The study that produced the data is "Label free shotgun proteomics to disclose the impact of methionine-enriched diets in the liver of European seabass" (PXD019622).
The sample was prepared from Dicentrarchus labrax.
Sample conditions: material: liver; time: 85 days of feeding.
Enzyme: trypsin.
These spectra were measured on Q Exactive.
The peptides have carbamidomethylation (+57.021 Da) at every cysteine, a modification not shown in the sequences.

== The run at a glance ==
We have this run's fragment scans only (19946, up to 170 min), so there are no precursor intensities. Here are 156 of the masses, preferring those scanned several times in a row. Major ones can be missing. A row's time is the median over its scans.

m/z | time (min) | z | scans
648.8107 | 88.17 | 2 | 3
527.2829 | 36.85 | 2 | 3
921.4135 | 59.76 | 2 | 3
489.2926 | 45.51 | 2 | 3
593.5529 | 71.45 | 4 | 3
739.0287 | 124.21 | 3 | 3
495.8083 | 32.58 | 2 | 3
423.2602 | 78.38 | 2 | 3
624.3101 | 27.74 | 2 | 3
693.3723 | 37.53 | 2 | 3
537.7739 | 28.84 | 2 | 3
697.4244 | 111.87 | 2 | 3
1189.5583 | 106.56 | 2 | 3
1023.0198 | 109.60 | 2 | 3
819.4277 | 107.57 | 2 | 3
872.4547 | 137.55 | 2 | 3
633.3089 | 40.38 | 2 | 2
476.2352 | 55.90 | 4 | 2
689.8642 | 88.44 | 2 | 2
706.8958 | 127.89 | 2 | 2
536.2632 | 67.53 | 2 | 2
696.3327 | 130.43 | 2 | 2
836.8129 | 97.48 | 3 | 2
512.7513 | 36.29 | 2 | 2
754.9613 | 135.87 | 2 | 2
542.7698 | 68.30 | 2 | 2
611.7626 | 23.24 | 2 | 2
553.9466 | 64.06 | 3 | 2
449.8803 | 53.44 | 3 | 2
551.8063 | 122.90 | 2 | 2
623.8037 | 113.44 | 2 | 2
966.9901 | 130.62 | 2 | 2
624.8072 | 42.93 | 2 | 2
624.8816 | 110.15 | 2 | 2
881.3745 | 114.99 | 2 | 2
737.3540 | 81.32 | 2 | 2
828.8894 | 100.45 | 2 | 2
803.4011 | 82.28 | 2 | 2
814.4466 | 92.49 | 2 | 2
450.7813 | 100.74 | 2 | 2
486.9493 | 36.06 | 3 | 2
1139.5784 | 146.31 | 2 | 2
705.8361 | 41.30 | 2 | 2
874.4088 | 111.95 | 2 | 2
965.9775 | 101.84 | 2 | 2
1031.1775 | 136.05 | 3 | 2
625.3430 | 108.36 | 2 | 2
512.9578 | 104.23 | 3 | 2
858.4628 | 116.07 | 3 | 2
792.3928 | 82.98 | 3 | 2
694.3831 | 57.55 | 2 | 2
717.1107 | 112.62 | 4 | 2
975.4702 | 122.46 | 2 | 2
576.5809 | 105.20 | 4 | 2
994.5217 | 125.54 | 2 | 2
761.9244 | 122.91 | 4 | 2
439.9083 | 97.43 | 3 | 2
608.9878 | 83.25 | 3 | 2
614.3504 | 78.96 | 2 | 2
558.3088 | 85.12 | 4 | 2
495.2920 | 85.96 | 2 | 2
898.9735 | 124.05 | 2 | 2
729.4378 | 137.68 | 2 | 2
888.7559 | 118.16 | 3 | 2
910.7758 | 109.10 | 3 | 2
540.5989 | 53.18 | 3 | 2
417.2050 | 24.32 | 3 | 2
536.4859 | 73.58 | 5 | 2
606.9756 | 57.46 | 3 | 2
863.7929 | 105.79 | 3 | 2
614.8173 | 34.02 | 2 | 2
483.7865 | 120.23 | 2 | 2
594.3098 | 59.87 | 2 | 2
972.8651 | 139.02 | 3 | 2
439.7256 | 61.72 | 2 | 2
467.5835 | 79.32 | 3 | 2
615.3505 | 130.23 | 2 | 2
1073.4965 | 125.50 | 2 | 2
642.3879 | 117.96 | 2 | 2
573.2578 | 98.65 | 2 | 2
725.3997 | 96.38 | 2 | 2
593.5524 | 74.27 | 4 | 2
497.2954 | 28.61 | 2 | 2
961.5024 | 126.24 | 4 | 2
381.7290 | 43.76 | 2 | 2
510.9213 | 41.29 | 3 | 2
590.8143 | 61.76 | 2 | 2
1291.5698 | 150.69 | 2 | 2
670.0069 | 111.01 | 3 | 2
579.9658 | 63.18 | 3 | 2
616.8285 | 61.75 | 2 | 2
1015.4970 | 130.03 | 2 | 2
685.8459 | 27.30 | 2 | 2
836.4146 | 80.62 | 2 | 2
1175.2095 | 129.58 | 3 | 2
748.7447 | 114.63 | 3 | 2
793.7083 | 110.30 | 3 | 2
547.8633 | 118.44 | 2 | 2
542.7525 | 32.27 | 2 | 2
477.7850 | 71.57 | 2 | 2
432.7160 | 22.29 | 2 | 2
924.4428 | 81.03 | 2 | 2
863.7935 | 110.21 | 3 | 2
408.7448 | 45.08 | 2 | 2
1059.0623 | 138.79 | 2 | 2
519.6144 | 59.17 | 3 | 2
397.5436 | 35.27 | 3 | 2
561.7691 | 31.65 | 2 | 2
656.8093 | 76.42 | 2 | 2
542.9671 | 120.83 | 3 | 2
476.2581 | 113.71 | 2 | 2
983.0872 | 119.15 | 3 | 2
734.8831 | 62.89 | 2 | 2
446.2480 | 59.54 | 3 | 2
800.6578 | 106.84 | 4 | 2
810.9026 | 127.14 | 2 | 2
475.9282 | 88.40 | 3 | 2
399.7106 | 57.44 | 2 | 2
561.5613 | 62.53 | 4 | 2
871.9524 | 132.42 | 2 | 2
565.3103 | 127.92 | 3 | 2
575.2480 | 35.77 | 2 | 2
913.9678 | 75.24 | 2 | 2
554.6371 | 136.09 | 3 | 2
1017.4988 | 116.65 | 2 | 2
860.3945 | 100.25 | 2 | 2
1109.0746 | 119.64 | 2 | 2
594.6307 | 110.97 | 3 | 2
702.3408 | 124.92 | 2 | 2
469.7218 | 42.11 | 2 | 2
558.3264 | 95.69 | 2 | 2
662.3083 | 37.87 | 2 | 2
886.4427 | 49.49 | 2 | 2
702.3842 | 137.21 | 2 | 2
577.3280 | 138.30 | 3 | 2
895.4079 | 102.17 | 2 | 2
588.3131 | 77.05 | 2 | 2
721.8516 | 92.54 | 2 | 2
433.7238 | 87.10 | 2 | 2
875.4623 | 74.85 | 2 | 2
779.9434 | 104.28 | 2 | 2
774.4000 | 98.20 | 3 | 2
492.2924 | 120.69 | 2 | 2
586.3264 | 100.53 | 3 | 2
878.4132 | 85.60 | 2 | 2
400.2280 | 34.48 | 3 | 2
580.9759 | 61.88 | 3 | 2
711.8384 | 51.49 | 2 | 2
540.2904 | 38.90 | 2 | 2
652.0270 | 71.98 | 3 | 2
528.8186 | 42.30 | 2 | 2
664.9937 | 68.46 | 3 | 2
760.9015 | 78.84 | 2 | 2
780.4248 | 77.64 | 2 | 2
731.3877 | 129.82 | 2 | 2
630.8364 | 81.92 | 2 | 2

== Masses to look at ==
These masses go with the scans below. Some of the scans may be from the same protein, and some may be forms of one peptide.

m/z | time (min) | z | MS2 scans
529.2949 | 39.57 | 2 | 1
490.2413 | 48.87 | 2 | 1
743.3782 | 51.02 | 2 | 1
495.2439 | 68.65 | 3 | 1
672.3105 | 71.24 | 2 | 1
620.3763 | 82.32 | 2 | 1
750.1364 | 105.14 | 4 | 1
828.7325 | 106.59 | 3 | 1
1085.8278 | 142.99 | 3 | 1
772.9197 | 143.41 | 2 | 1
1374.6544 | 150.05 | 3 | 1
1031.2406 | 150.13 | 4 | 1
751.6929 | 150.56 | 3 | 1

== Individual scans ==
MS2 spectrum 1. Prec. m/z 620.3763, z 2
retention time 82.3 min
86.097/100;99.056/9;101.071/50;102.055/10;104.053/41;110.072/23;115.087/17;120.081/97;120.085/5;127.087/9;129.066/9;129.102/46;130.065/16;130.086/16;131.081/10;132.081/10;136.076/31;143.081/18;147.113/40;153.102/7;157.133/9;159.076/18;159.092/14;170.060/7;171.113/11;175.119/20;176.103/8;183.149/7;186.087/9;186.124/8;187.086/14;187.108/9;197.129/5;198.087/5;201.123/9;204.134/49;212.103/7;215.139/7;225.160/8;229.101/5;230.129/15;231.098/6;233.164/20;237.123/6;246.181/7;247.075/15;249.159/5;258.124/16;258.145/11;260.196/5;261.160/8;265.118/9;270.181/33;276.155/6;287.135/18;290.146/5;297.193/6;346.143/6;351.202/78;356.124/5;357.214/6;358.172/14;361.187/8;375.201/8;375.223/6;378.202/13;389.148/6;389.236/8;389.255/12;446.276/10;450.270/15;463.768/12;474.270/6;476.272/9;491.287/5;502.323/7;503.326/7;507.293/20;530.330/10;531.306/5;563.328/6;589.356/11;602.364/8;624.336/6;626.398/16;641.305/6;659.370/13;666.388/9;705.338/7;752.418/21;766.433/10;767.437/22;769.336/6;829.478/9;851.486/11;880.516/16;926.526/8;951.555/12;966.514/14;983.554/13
Possible peptides: unknown

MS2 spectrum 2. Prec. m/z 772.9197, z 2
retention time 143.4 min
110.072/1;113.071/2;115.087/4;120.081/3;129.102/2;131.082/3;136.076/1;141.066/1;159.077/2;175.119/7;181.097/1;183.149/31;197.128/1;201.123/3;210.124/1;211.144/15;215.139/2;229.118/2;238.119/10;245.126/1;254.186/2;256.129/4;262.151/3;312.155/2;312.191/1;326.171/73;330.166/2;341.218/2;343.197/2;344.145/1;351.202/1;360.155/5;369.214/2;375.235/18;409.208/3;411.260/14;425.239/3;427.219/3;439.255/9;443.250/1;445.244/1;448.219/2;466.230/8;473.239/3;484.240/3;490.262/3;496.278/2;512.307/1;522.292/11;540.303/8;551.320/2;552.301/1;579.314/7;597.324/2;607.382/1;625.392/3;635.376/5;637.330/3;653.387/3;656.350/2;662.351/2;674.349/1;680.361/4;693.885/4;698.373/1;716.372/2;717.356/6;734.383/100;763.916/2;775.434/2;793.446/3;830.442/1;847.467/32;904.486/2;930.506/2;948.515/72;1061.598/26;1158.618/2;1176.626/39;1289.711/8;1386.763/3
Possible peptides:
1. GTPLDITLPFDLSR [99%]
Source protein: Leukotriene A(4) hydrolase (lta4h, A0A8P4G1J4)
Marked peaks:
734.383	y6
326.171	int(PLD)
948.515	y8
1176.626	y10
847.467	y7
183.149	int(PL-CO)
1061.598	y9
375.235	y3
211.144	int(PL)
238.119	b3-H2O
439.255	int(PLDI)
466.230	b5-H2O
1289.711	y11
540.303	int(PLDIT)
579.314	b6-H2O
175.119	y1
717.356	y6-NH3
360.155	int(PFD)
256.129	b3
680.361	b7-H2O
693.885	y12++
653.387	int(PLDITL)
793.446	b8-H2O
262.151	y2
427.219	int(TPLD)
1386.763	y12
473.239	y4-NH3
201.123	int(LS)
484.240	b5
490.262	y4
131.082	a2
637.330	y5
120.081	Imm-F
312.155	int(DIT-H2O)
341.218	a4
597.324	b6
229.118	int(LD)
159.077	b2
369.214	b4
1158.618	y10-H2O
330.166	int(DIT)
930.506	y8-H2O
716.372	y6-H2O
215.139	int(IT)
763.916	parent-H2O++
245.126	y2-NH3
197.128	int(IT-H2O)
443.250	int(LDIT)
830.442	y7-NH3
141.066	b2-H2O
351.202	b4-H2O
698.373	b7
312.191	int(TPL)

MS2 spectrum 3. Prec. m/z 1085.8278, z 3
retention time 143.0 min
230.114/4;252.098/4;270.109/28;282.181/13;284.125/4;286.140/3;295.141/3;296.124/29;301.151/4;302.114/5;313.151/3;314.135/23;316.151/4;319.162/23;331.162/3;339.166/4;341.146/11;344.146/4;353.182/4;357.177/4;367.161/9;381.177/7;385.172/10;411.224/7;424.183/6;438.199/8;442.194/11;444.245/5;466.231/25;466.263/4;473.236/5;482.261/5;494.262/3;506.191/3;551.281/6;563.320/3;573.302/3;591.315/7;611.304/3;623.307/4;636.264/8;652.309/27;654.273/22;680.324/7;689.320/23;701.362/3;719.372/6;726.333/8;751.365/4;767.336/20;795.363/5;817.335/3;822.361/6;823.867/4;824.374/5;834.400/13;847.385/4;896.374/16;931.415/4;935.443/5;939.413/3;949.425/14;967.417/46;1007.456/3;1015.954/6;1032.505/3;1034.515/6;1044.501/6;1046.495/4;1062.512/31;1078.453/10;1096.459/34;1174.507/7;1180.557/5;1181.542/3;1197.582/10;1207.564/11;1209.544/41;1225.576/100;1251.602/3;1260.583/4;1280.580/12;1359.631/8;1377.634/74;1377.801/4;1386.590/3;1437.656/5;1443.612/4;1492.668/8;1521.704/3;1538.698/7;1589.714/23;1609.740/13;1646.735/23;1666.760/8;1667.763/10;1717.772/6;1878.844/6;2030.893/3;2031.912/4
Possible peptides:
1. KSDLFQDDLYPDTAGPDPALEAEDWFDGK [99%]
Source protein: Coronin (coro1ca, A0A8P4KB27)
Marked peaks:
1225.576	b10
1377.634	y12
967.417	y8
1209.544	y10
1096.459	y9
1062.512	b9
270.109	int(GPD)
652.309	y5
466.231	y4
1589.714	y14
689.320	y12++
319.162	y3
1646.735	y15
314.135	b3-NH3
767.336	y6
896.374	y7
949.425	b8
834.400	b7
282.181	int(PAL)
1609.740	b14
1280.580	y11
442.194	int(PDTAG)
1207.564	b10-H2O
341.146	int(AGPD)
1078.453	y9-H2O
1667.763	b15 13C
385.172	int(PDTA)
1197.582	a10
367.161	int(GPDP)
1492.668	y13
1359.631	y12-H2O
1666.760	b15
381.177	int(PDPA)
411.224	int(PALE)
1538.698	b13
591.315	b5
719.372	b6
1015.954	y19++
1044.501	b9-H2O
1034.515	a9
1717.772	y16
1878.844	b17
302.114	int(DW)
824.374	y15++ 13C
1437.656	b12
444.245	b4
482.261	int(PALEA)
1180.557	b22++
795.363	y14++
623.307	int(PDPALE)
931.415	b8-H2O
2031.912	y19 13C
301.151	y3-H2O
230.114	int(TAG)
823.867	y15++
284.125	int(DPA)
344.146	int(DDL)
316.151	int(SDL)
313.151	b3-H2O
563.320	a5
573.302	b5-H2O
331.162	b3
494.262	int(PDPAL)
506.191	int(FQDD)
2030.893	y19
611.304	int(PALEAE)
701.362	b6-H2O

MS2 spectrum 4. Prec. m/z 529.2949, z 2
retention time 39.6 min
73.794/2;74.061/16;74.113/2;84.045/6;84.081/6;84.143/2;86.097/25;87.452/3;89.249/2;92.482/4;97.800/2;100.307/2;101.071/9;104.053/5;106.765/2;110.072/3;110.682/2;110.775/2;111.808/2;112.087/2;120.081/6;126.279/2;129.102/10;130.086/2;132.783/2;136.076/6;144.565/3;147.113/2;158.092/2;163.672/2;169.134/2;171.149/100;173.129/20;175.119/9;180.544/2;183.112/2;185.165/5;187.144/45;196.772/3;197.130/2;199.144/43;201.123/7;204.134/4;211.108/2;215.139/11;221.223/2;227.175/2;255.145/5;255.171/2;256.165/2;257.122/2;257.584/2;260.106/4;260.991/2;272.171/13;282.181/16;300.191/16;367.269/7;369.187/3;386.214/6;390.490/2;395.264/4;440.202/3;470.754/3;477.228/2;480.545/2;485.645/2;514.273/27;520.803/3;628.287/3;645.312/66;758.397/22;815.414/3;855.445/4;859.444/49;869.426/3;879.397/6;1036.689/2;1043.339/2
Possible peptides:
1. VVTIMQNPR [99%]
Source protein: Small ribosomal subunit protein uS13 (rps18, A0A8P4GEZ0)
Marked peaks:
171.149	a2
645.312	y5
859.444	y7
187.144	int(TI-CO)
199.144	b2
514.273	y4
86.097	Imm-L/I
758.397	y6
173.129	int(VT-CO)
74.061	Imm-T
300.191	b3
282.181	b3-H2O
272.171	y2
215.139	int(TI)
101.071	Imm-Q
175.119	y1
201.123	int(VT)
386.214	y3
84.045	Imm-Q-NH3
255.145	y2-NH3
104.053	Imm-M
395.264	b4-H2O
260.106	int(MQ)
369.187	y3-NH3
628.287	y5-NH3
470.754	y8-H2O++
183.112	int(VT-H2O)
112.087	Imm-R-NH3
158.092	y1-NH3
197.130	int(TI-H2O)

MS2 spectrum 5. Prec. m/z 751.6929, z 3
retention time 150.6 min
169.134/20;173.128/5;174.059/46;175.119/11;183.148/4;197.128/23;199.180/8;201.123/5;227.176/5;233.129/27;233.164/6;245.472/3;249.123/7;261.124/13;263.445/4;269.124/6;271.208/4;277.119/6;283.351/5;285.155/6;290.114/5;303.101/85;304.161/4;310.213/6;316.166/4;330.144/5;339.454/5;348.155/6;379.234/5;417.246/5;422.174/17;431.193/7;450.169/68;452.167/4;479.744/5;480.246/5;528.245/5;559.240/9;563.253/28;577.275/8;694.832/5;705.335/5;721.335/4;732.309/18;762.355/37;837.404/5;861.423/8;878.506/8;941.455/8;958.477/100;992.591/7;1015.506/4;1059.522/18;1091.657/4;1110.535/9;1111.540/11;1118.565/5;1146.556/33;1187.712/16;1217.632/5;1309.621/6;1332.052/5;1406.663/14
Possible peptides:
1. (ac)-MEFLLGNPYSTPVGQCIER [99%]
Source protein: Target of myb1 like 2 membrane trafficking protein (tom1l2, A0A8C4EJX4)
Marked peaks:
958.477	y8
303.101	b2
450.169	b3
174.059	b1
762.355	y6
1146.556	y10
563.253	b4
233.129	int(PY-CO)
197.128	int(PV)
169.134	int(PV-CO)
1059.522	y9
422.174	a3
1406.663	y12
261.124	int(PY)
175.119	y1
941.455	y8-NH3
199.180	int(LL-CO)
577.275	y4
861.423	y7
249.123	int(EF-CO)
285.155	int(LGN)
1309.621	y11
277.119	int(EF)
269.124	int(GNP)
348.155	int(PYS)
480.246	y8++ 13C
227.176	int(LL)
417.246	y3
694.832	y12-H2O++
330.144	int(PYS-H2O)
837.404	y15-NH3++
479.744	y8++
705.335	y5
304.161	y2

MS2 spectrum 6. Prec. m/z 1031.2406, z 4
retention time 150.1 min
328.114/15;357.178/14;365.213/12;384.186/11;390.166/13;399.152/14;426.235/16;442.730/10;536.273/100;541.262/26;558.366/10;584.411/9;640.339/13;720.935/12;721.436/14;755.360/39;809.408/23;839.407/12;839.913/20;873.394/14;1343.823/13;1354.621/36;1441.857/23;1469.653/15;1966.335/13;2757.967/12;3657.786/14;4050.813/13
Possible peptides:
1. DLQDSVNTFGANNPLTNLVPSLQDVDPDDAFSSVPYEK [60%]
Source protein: Leukotriene A(4) hydrolase (lta4h, A0A8P4G1J4), if the peptide is right
Marked peaks:
536.273	y4
1354.621	y12
541.262	int(PSLQD)
809.408	y7
426.235	int(NPLT)
1469.653	y13
328.114	int(DPD)
399.152	int(PDDA)
357.178	b3
873.394	b8
390.166	int(PYE)

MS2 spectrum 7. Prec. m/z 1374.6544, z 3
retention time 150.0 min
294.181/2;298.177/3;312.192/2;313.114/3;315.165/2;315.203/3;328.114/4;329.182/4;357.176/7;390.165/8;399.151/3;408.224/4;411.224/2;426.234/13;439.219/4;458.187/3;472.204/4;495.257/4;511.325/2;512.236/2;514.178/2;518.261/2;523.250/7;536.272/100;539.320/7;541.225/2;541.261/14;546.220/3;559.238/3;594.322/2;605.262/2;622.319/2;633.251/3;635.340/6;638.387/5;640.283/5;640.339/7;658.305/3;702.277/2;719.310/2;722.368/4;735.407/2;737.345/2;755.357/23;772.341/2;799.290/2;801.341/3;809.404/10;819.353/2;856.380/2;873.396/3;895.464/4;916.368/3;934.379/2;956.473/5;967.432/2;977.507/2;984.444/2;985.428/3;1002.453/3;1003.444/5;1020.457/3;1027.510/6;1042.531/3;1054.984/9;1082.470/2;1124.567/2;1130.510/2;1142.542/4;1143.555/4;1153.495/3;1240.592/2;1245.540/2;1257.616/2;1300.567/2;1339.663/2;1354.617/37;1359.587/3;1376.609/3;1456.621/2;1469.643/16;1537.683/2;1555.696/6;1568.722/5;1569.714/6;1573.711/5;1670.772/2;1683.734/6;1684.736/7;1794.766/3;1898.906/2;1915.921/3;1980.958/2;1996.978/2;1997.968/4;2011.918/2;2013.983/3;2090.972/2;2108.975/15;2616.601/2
Possible peptides:
1. DLQDSVNTFGANNPLTNLVPSLQDVDPDDAFSSVPYEK [99%]
Source protein: Leukotriene A(4) hydrolase (lta4h, A0A8P4G1J4)
Marked peaks:
536.272	y4
1354.617	y12
1469.643	y13
2108.975	y19
541.261	int(PSLQD)
426.234	int(NPLT)
809.404	y7
1054.984	y19++
390.165	int(PYE)
539.320	int(PLTNL)
1684.736	y15 13C
357.176	b3
1027.510	y9
635.340	y5
1683.734	y15
1569.714	b15-NH3
1568.722	y14
956.473	y8
638.387	int(PLTNLV)
1003.444	b9-NH3
472.204	b4
328.114	int(DPD)
439.219	y3
1997.968	b19-NH3 13C
722.368	y6
1142.542	y10
329.182	a3
1002.453	b9-H2O
559.238	b5
546.220	int(PDDAF)
458.187	int(QDVD)
1359.587	b13-NH3
1794.766	y16-NH3
399.151	int(PDDA)
298.177	int(PSL)
2013.983	b19
873.396	b8
633.251	int(PDDAFS)
1376.609	b13
1020.457	b9
658.305	b6
1996.978	b19-NH3
294.181	int(PLT-H2O)
518.261	y4-H2O
1245.540	b12-NH3
541.225	b5-H2O
2011.918	y18
2090.972	y19-H2O
312.192	int(PLT)
1456.621	b14-NH3
772.341	b7
1130.510	b11-H2O
1670.772	b16-NH3
315.165	int(VNT)

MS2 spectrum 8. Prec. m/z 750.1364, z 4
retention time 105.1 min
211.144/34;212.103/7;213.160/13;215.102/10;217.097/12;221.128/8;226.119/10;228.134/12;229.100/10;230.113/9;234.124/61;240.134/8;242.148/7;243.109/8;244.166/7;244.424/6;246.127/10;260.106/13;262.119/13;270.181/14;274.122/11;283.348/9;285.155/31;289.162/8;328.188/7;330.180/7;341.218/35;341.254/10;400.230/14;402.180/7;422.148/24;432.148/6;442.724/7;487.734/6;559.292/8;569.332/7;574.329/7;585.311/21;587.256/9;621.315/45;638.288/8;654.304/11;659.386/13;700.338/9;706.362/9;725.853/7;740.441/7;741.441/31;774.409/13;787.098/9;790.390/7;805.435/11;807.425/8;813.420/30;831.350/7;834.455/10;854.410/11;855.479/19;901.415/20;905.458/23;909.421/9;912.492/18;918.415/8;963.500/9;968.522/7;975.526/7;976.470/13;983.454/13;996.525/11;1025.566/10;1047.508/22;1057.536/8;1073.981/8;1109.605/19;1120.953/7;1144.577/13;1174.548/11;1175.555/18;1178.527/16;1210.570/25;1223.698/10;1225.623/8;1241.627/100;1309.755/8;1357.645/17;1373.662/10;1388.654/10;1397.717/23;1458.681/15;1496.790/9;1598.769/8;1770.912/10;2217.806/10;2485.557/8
Possible peptides:
1. NFCLQNASKDPLLVGVPSSDNPFRPPK [99%]
Source protein: Guanine nucleotide-binding protein subunit gamma (si:ch211-286b5.5, A0A8P4K494)
Marked peaks:
1241.627	y11
234.124	a2
621.315	y11++
341.218	y3
741.441	y6
422.148	b3
1397.717	y13
855.479	y7
1178.527	b10
270.181	int(LVG)
262.119	b2
1144.577	y10
805.435	y15++
1388.654	b12
1496.790	y14
1057.536	y9
638.288	b11++
244.166	y2
402.180	int(CLQ)
831.350	b7-NH3

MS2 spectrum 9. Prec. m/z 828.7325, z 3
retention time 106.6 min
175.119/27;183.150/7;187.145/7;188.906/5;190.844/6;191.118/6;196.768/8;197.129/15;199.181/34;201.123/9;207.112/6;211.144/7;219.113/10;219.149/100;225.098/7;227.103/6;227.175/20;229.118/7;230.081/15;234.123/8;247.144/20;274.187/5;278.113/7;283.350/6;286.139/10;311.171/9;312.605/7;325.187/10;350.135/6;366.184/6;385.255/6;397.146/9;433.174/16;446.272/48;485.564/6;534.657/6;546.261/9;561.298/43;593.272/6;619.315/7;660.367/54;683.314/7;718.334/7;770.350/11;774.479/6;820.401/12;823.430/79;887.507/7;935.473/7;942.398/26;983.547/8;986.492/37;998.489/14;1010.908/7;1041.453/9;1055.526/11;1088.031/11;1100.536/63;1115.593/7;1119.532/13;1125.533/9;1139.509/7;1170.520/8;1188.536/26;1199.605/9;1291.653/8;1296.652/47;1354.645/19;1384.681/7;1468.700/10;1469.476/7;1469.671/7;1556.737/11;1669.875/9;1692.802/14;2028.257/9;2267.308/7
Possible peptides:
1. FVDGLM(ox)IHSGDPVNYYVDTAVR [99%]
Source protein: DNA-(apurinic or apyrimidinic site) lyase (rps3, A0A8P4KTQ9)
Marked peaks:
219.149	a2
823.430	y7
1100.536	y9
660.367	y6
446.272	y4
1296.652	y11
561.298	y5
986.492	y8
175.119	y1
1188.536	b11
247.144	b2
433.174	int(DGLM(ox))
197.129	int(PV)
1692.802	y15
1119.532	y20++
286.139	int(DGL)
1468.700	y13
397.146	int(HSGD)
1199.605	y10
311.171	int(PVN)
1170.520	b11-H2O
225.098	int(HS)
278.113	int(NY)
274.187	y2

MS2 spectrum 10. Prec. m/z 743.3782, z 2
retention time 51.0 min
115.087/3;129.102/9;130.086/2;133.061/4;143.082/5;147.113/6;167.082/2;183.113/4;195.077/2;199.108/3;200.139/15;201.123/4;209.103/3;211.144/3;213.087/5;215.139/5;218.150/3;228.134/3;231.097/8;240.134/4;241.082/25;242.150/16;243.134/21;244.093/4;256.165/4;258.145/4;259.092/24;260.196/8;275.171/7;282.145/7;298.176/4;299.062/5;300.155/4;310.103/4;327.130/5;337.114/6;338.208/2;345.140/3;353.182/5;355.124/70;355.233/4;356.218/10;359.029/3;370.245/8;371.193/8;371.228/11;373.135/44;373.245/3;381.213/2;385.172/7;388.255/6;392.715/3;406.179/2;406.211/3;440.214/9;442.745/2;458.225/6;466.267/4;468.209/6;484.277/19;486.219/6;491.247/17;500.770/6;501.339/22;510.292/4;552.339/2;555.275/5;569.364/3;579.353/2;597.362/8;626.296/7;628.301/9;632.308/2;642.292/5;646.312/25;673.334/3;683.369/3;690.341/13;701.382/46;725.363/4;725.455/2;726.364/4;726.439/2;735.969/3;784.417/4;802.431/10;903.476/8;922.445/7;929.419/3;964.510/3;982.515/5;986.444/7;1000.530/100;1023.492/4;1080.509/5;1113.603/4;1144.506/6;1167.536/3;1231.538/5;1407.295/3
Possible peptides:
1. EENLPTTPISEQK [99%]
Source protein: DNA-(apurinic or apyrimidinic site) lyase (rps3, A0A8P4KTQ9)
Marked peaks:
1000.530	y9
355.124	b3-H2O
701.382	y6
373.135	b3
241.082	b2-H2O
259.092	b2
491.247	y4
200.139	int(NL-CO)
802.431	y7
129.102	y1-H2O
231.097	a2
903.476	y8
282.145	int(PTT-H2O)
275.171	y2
458.225	a4
486.219	b4
147.113	y1
468.209	b4-H2O
500.770	y9++
555.275	int(PISEQ)
982.515	y9-H2O
258.145	y2-NH3
183.113	int(IS-H2O)
201.123	int(IS)
784.417	y7-H2O
244.093	int(EN)
510.292	int(PTTPI)
300.155	int(PTT)
298.176	int(PIS)
683.369	y6-H2O
211.144	int(LP)
199.108	int(PT)
392.715	y7-H2O++
345.140	a3
228.134	int(NL)
130.086	y1-NH3
Another precursor seems to contribute: AALSGTGGM(ox)VGYGMAK (2+, m/z 743.85): b2 143.082, y2 218.150, b3 256.165, y4 406.211, y6 626.296, y7 725.363, y9 929.419, y10 986.444, y12 1144.506, y13 1231.538

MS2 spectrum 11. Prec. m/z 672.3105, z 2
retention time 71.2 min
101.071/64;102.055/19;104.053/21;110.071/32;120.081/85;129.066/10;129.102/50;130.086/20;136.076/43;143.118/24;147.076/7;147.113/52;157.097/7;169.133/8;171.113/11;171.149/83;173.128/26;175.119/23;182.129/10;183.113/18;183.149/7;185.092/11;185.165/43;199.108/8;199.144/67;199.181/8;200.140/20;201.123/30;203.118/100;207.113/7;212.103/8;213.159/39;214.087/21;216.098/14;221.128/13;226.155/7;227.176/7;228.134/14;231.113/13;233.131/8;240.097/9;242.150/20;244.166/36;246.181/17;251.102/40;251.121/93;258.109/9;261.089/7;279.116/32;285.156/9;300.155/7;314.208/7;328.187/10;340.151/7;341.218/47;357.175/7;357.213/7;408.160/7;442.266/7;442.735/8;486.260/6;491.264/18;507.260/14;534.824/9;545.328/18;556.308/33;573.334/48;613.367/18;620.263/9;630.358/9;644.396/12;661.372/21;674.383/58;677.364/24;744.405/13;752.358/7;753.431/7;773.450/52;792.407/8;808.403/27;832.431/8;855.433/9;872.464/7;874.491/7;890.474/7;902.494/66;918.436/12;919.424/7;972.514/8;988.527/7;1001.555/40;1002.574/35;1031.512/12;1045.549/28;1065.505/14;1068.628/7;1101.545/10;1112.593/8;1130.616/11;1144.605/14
Possible peptides:
1. FMEQM(ox)GINMVK [55%]
2. FMEQMGINM(ox)VK [45%]
Source protein: Cellular retinoic acid-binding protein 1 (IGFBP, W8FWJ4)
Marked peaks (best match):
251.121	a2
120.081	Imm-F
101.071	Imm-Q
147.113	y1
129.102	y1-H2O
279.116	b2
808.403	y7
661.372	y6
104.053	Imm-M
130.086	y1-NH3
102.055	Imm-E
491.264	y4
246.181	y2
1065.505	y9
744.405	y7-CH4SO
408.160	b3
872.464	y8-CH4SO

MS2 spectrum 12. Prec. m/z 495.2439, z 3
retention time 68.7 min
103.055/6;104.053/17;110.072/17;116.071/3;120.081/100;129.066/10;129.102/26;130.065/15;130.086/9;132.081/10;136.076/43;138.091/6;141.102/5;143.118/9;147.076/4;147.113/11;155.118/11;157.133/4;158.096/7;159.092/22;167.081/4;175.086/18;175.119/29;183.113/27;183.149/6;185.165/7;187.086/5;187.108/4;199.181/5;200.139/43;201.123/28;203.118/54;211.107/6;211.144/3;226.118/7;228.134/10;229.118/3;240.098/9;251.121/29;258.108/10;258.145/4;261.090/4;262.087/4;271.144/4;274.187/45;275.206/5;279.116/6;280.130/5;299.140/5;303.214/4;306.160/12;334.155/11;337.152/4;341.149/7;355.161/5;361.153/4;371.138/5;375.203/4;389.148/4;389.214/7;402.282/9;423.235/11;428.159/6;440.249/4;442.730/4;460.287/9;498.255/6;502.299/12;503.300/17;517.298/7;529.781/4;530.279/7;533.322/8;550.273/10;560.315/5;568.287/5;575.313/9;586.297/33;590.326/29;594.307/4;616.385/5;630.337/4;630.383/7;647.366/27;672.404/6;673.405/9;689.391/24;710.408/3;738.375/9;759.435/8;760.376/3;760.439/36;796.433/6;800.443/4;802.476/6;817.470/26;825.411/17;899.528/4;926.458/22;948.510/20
Possible peptides:
1. FMEQMGINMVKR [99%]
Source protein: Cellular retinoic acid-binding protein 1 (IGFBP, W8FWJ4)
Marked peaks:
120.081	Imm-F
175.119	y1
251.121	a2
647.366	y5
817.470	y7
948.510	y8
104.053	Imm-M
402.282	y3
533.322	y4
530.279	y9-NH3++
279.116	b2
371.138	int(MEQ-H2O)
594.307	y10-H2O++
303.214	y2
630.337	y5-NH3
389.148	int(MEQ)
800.443	y7-NH3
Another precursor seems to contribute: EVSGLLDVR (2+, m/z 494.28): b2 229.118, y2 274.187, y3 389.214, y4 502.299, y6 672.404, y7 759.435

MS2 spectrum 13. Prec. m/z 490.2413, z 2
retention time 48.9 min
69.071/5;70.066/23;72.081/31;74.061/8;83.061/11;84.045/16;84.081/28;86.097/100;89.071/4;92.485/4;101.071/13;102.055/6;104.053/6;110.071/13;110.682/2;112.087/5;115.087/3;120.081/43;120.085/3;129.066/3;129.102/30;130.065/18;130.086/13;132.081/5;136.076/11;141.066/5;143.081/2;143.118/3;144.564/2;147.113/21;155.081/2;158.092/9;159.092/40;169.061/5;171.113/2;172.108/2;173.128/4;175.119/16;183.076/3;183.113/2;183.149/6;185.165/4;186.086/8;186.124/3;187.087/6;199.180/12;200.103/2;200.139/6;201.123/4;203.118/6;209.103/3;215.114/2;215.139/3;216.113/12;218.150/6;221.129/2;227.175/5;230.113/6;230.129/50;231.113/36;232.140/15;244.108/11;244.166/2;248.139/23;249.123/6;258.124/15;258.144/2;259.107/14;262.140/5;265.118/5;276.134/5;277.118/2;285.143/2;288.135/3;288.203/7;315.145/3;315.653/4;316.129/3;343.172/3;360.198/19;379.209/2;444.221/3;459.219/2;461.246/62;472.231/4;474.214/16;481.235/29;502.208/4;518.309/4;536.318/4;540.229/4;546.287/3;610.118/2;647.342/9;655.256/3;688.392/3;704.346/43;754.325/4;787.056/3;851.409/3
Possible peptides:
1. QFGWTQGR [99%]
Source protein: Large ribosomal subunit protein uL22 (rpl17, A0A8C4NYT0)
Marked peaks:
461.246	y4
704.346	y6
120.081	Imm-F
159.092	Imm-W
481.235	parent-H2O++
248.139	a2
360.198	y3
84.045	Imm-Q-NH3
175.119	y1
232.140	y2
258.124	b2-H2O
259.107	b2-NH3
101.071	a1
158.092	y1-NH3
74.061	Imm-T
112.087	Imm-R-NH3
276.134	b2
315.653	y5-NH3++
502.208	b4-NH3
444.221	y4-NH3
343.172	y3-NH3
851.409	y7
315.145	b3-H2O
316.129	b3-NH3
215.114	y2-NH3

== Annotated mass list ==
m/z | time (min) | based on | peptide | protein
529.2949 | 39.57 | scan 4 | VVTIMQNPR | rps18
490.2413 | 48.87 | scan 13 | QFGWTQGR | rpl17
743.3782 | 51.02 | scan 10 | EENLPTTPISEQK | rps3
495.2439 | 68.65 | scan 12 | FMEQMGINMVKR | IGFBP
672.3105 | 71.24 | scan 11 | FMEQM(ox)GINMVK (site uncertain) | IGFBP
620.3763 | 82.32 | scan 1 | no label | -
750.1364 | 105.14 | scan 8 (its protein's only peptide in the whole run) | NFCLQNASKDPLLVGVPSSDNPFRPPK | si:ch211-286b5.5 (rests on one peptide)
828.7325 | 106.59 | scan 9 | FVDGLM(ox)IHSGDPVNYYVDTAVR | rps3
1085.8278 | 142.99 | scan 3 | KSDLFQDDLYPDTAGPDPALEAEDWFDGK | coro1ca
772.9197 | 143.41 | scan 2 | GTPLDITLPFDLSR | lta4h
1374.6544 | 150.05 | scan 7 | DLQDSVNTFGANNPLTNLVPSLQDVDPDDAFSSVPYEK | lta4h
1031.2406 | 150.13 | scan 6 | DLQDSVNTFGANNPLTNLVPSLQDVDPDDAFSSVPYEK (uncertain) | lta4h, if the peptide is right
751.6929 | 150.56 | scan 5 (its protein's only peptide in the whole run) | (ac)-MEFLLGNPYSTPVGQCIER | tom1l2 (rests on one peptide)

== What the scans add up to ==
- Scans 2 and 7: 2 peptides of Leukotriene A(4) hydrolase (lta4h, A0A8P4G1J4). These scans cover residues 81-94 and 346-383 of its 615 residues. Scan 6 may belong here too.
- Scans 9 and 10: 2 peptides of DNA-(apurinic or apyrimidinic site) lyase (rps3, A0A8P4KTQ9). These scans cover residues 152-173 and 215-227 of its 245 residues.
- Scans 11 and 12: 2 peptides of Cellular retinoic acid-binding protein 1 (IGFBP, W8FWJ4). These scans cover residues 18-29 of its 132 residues.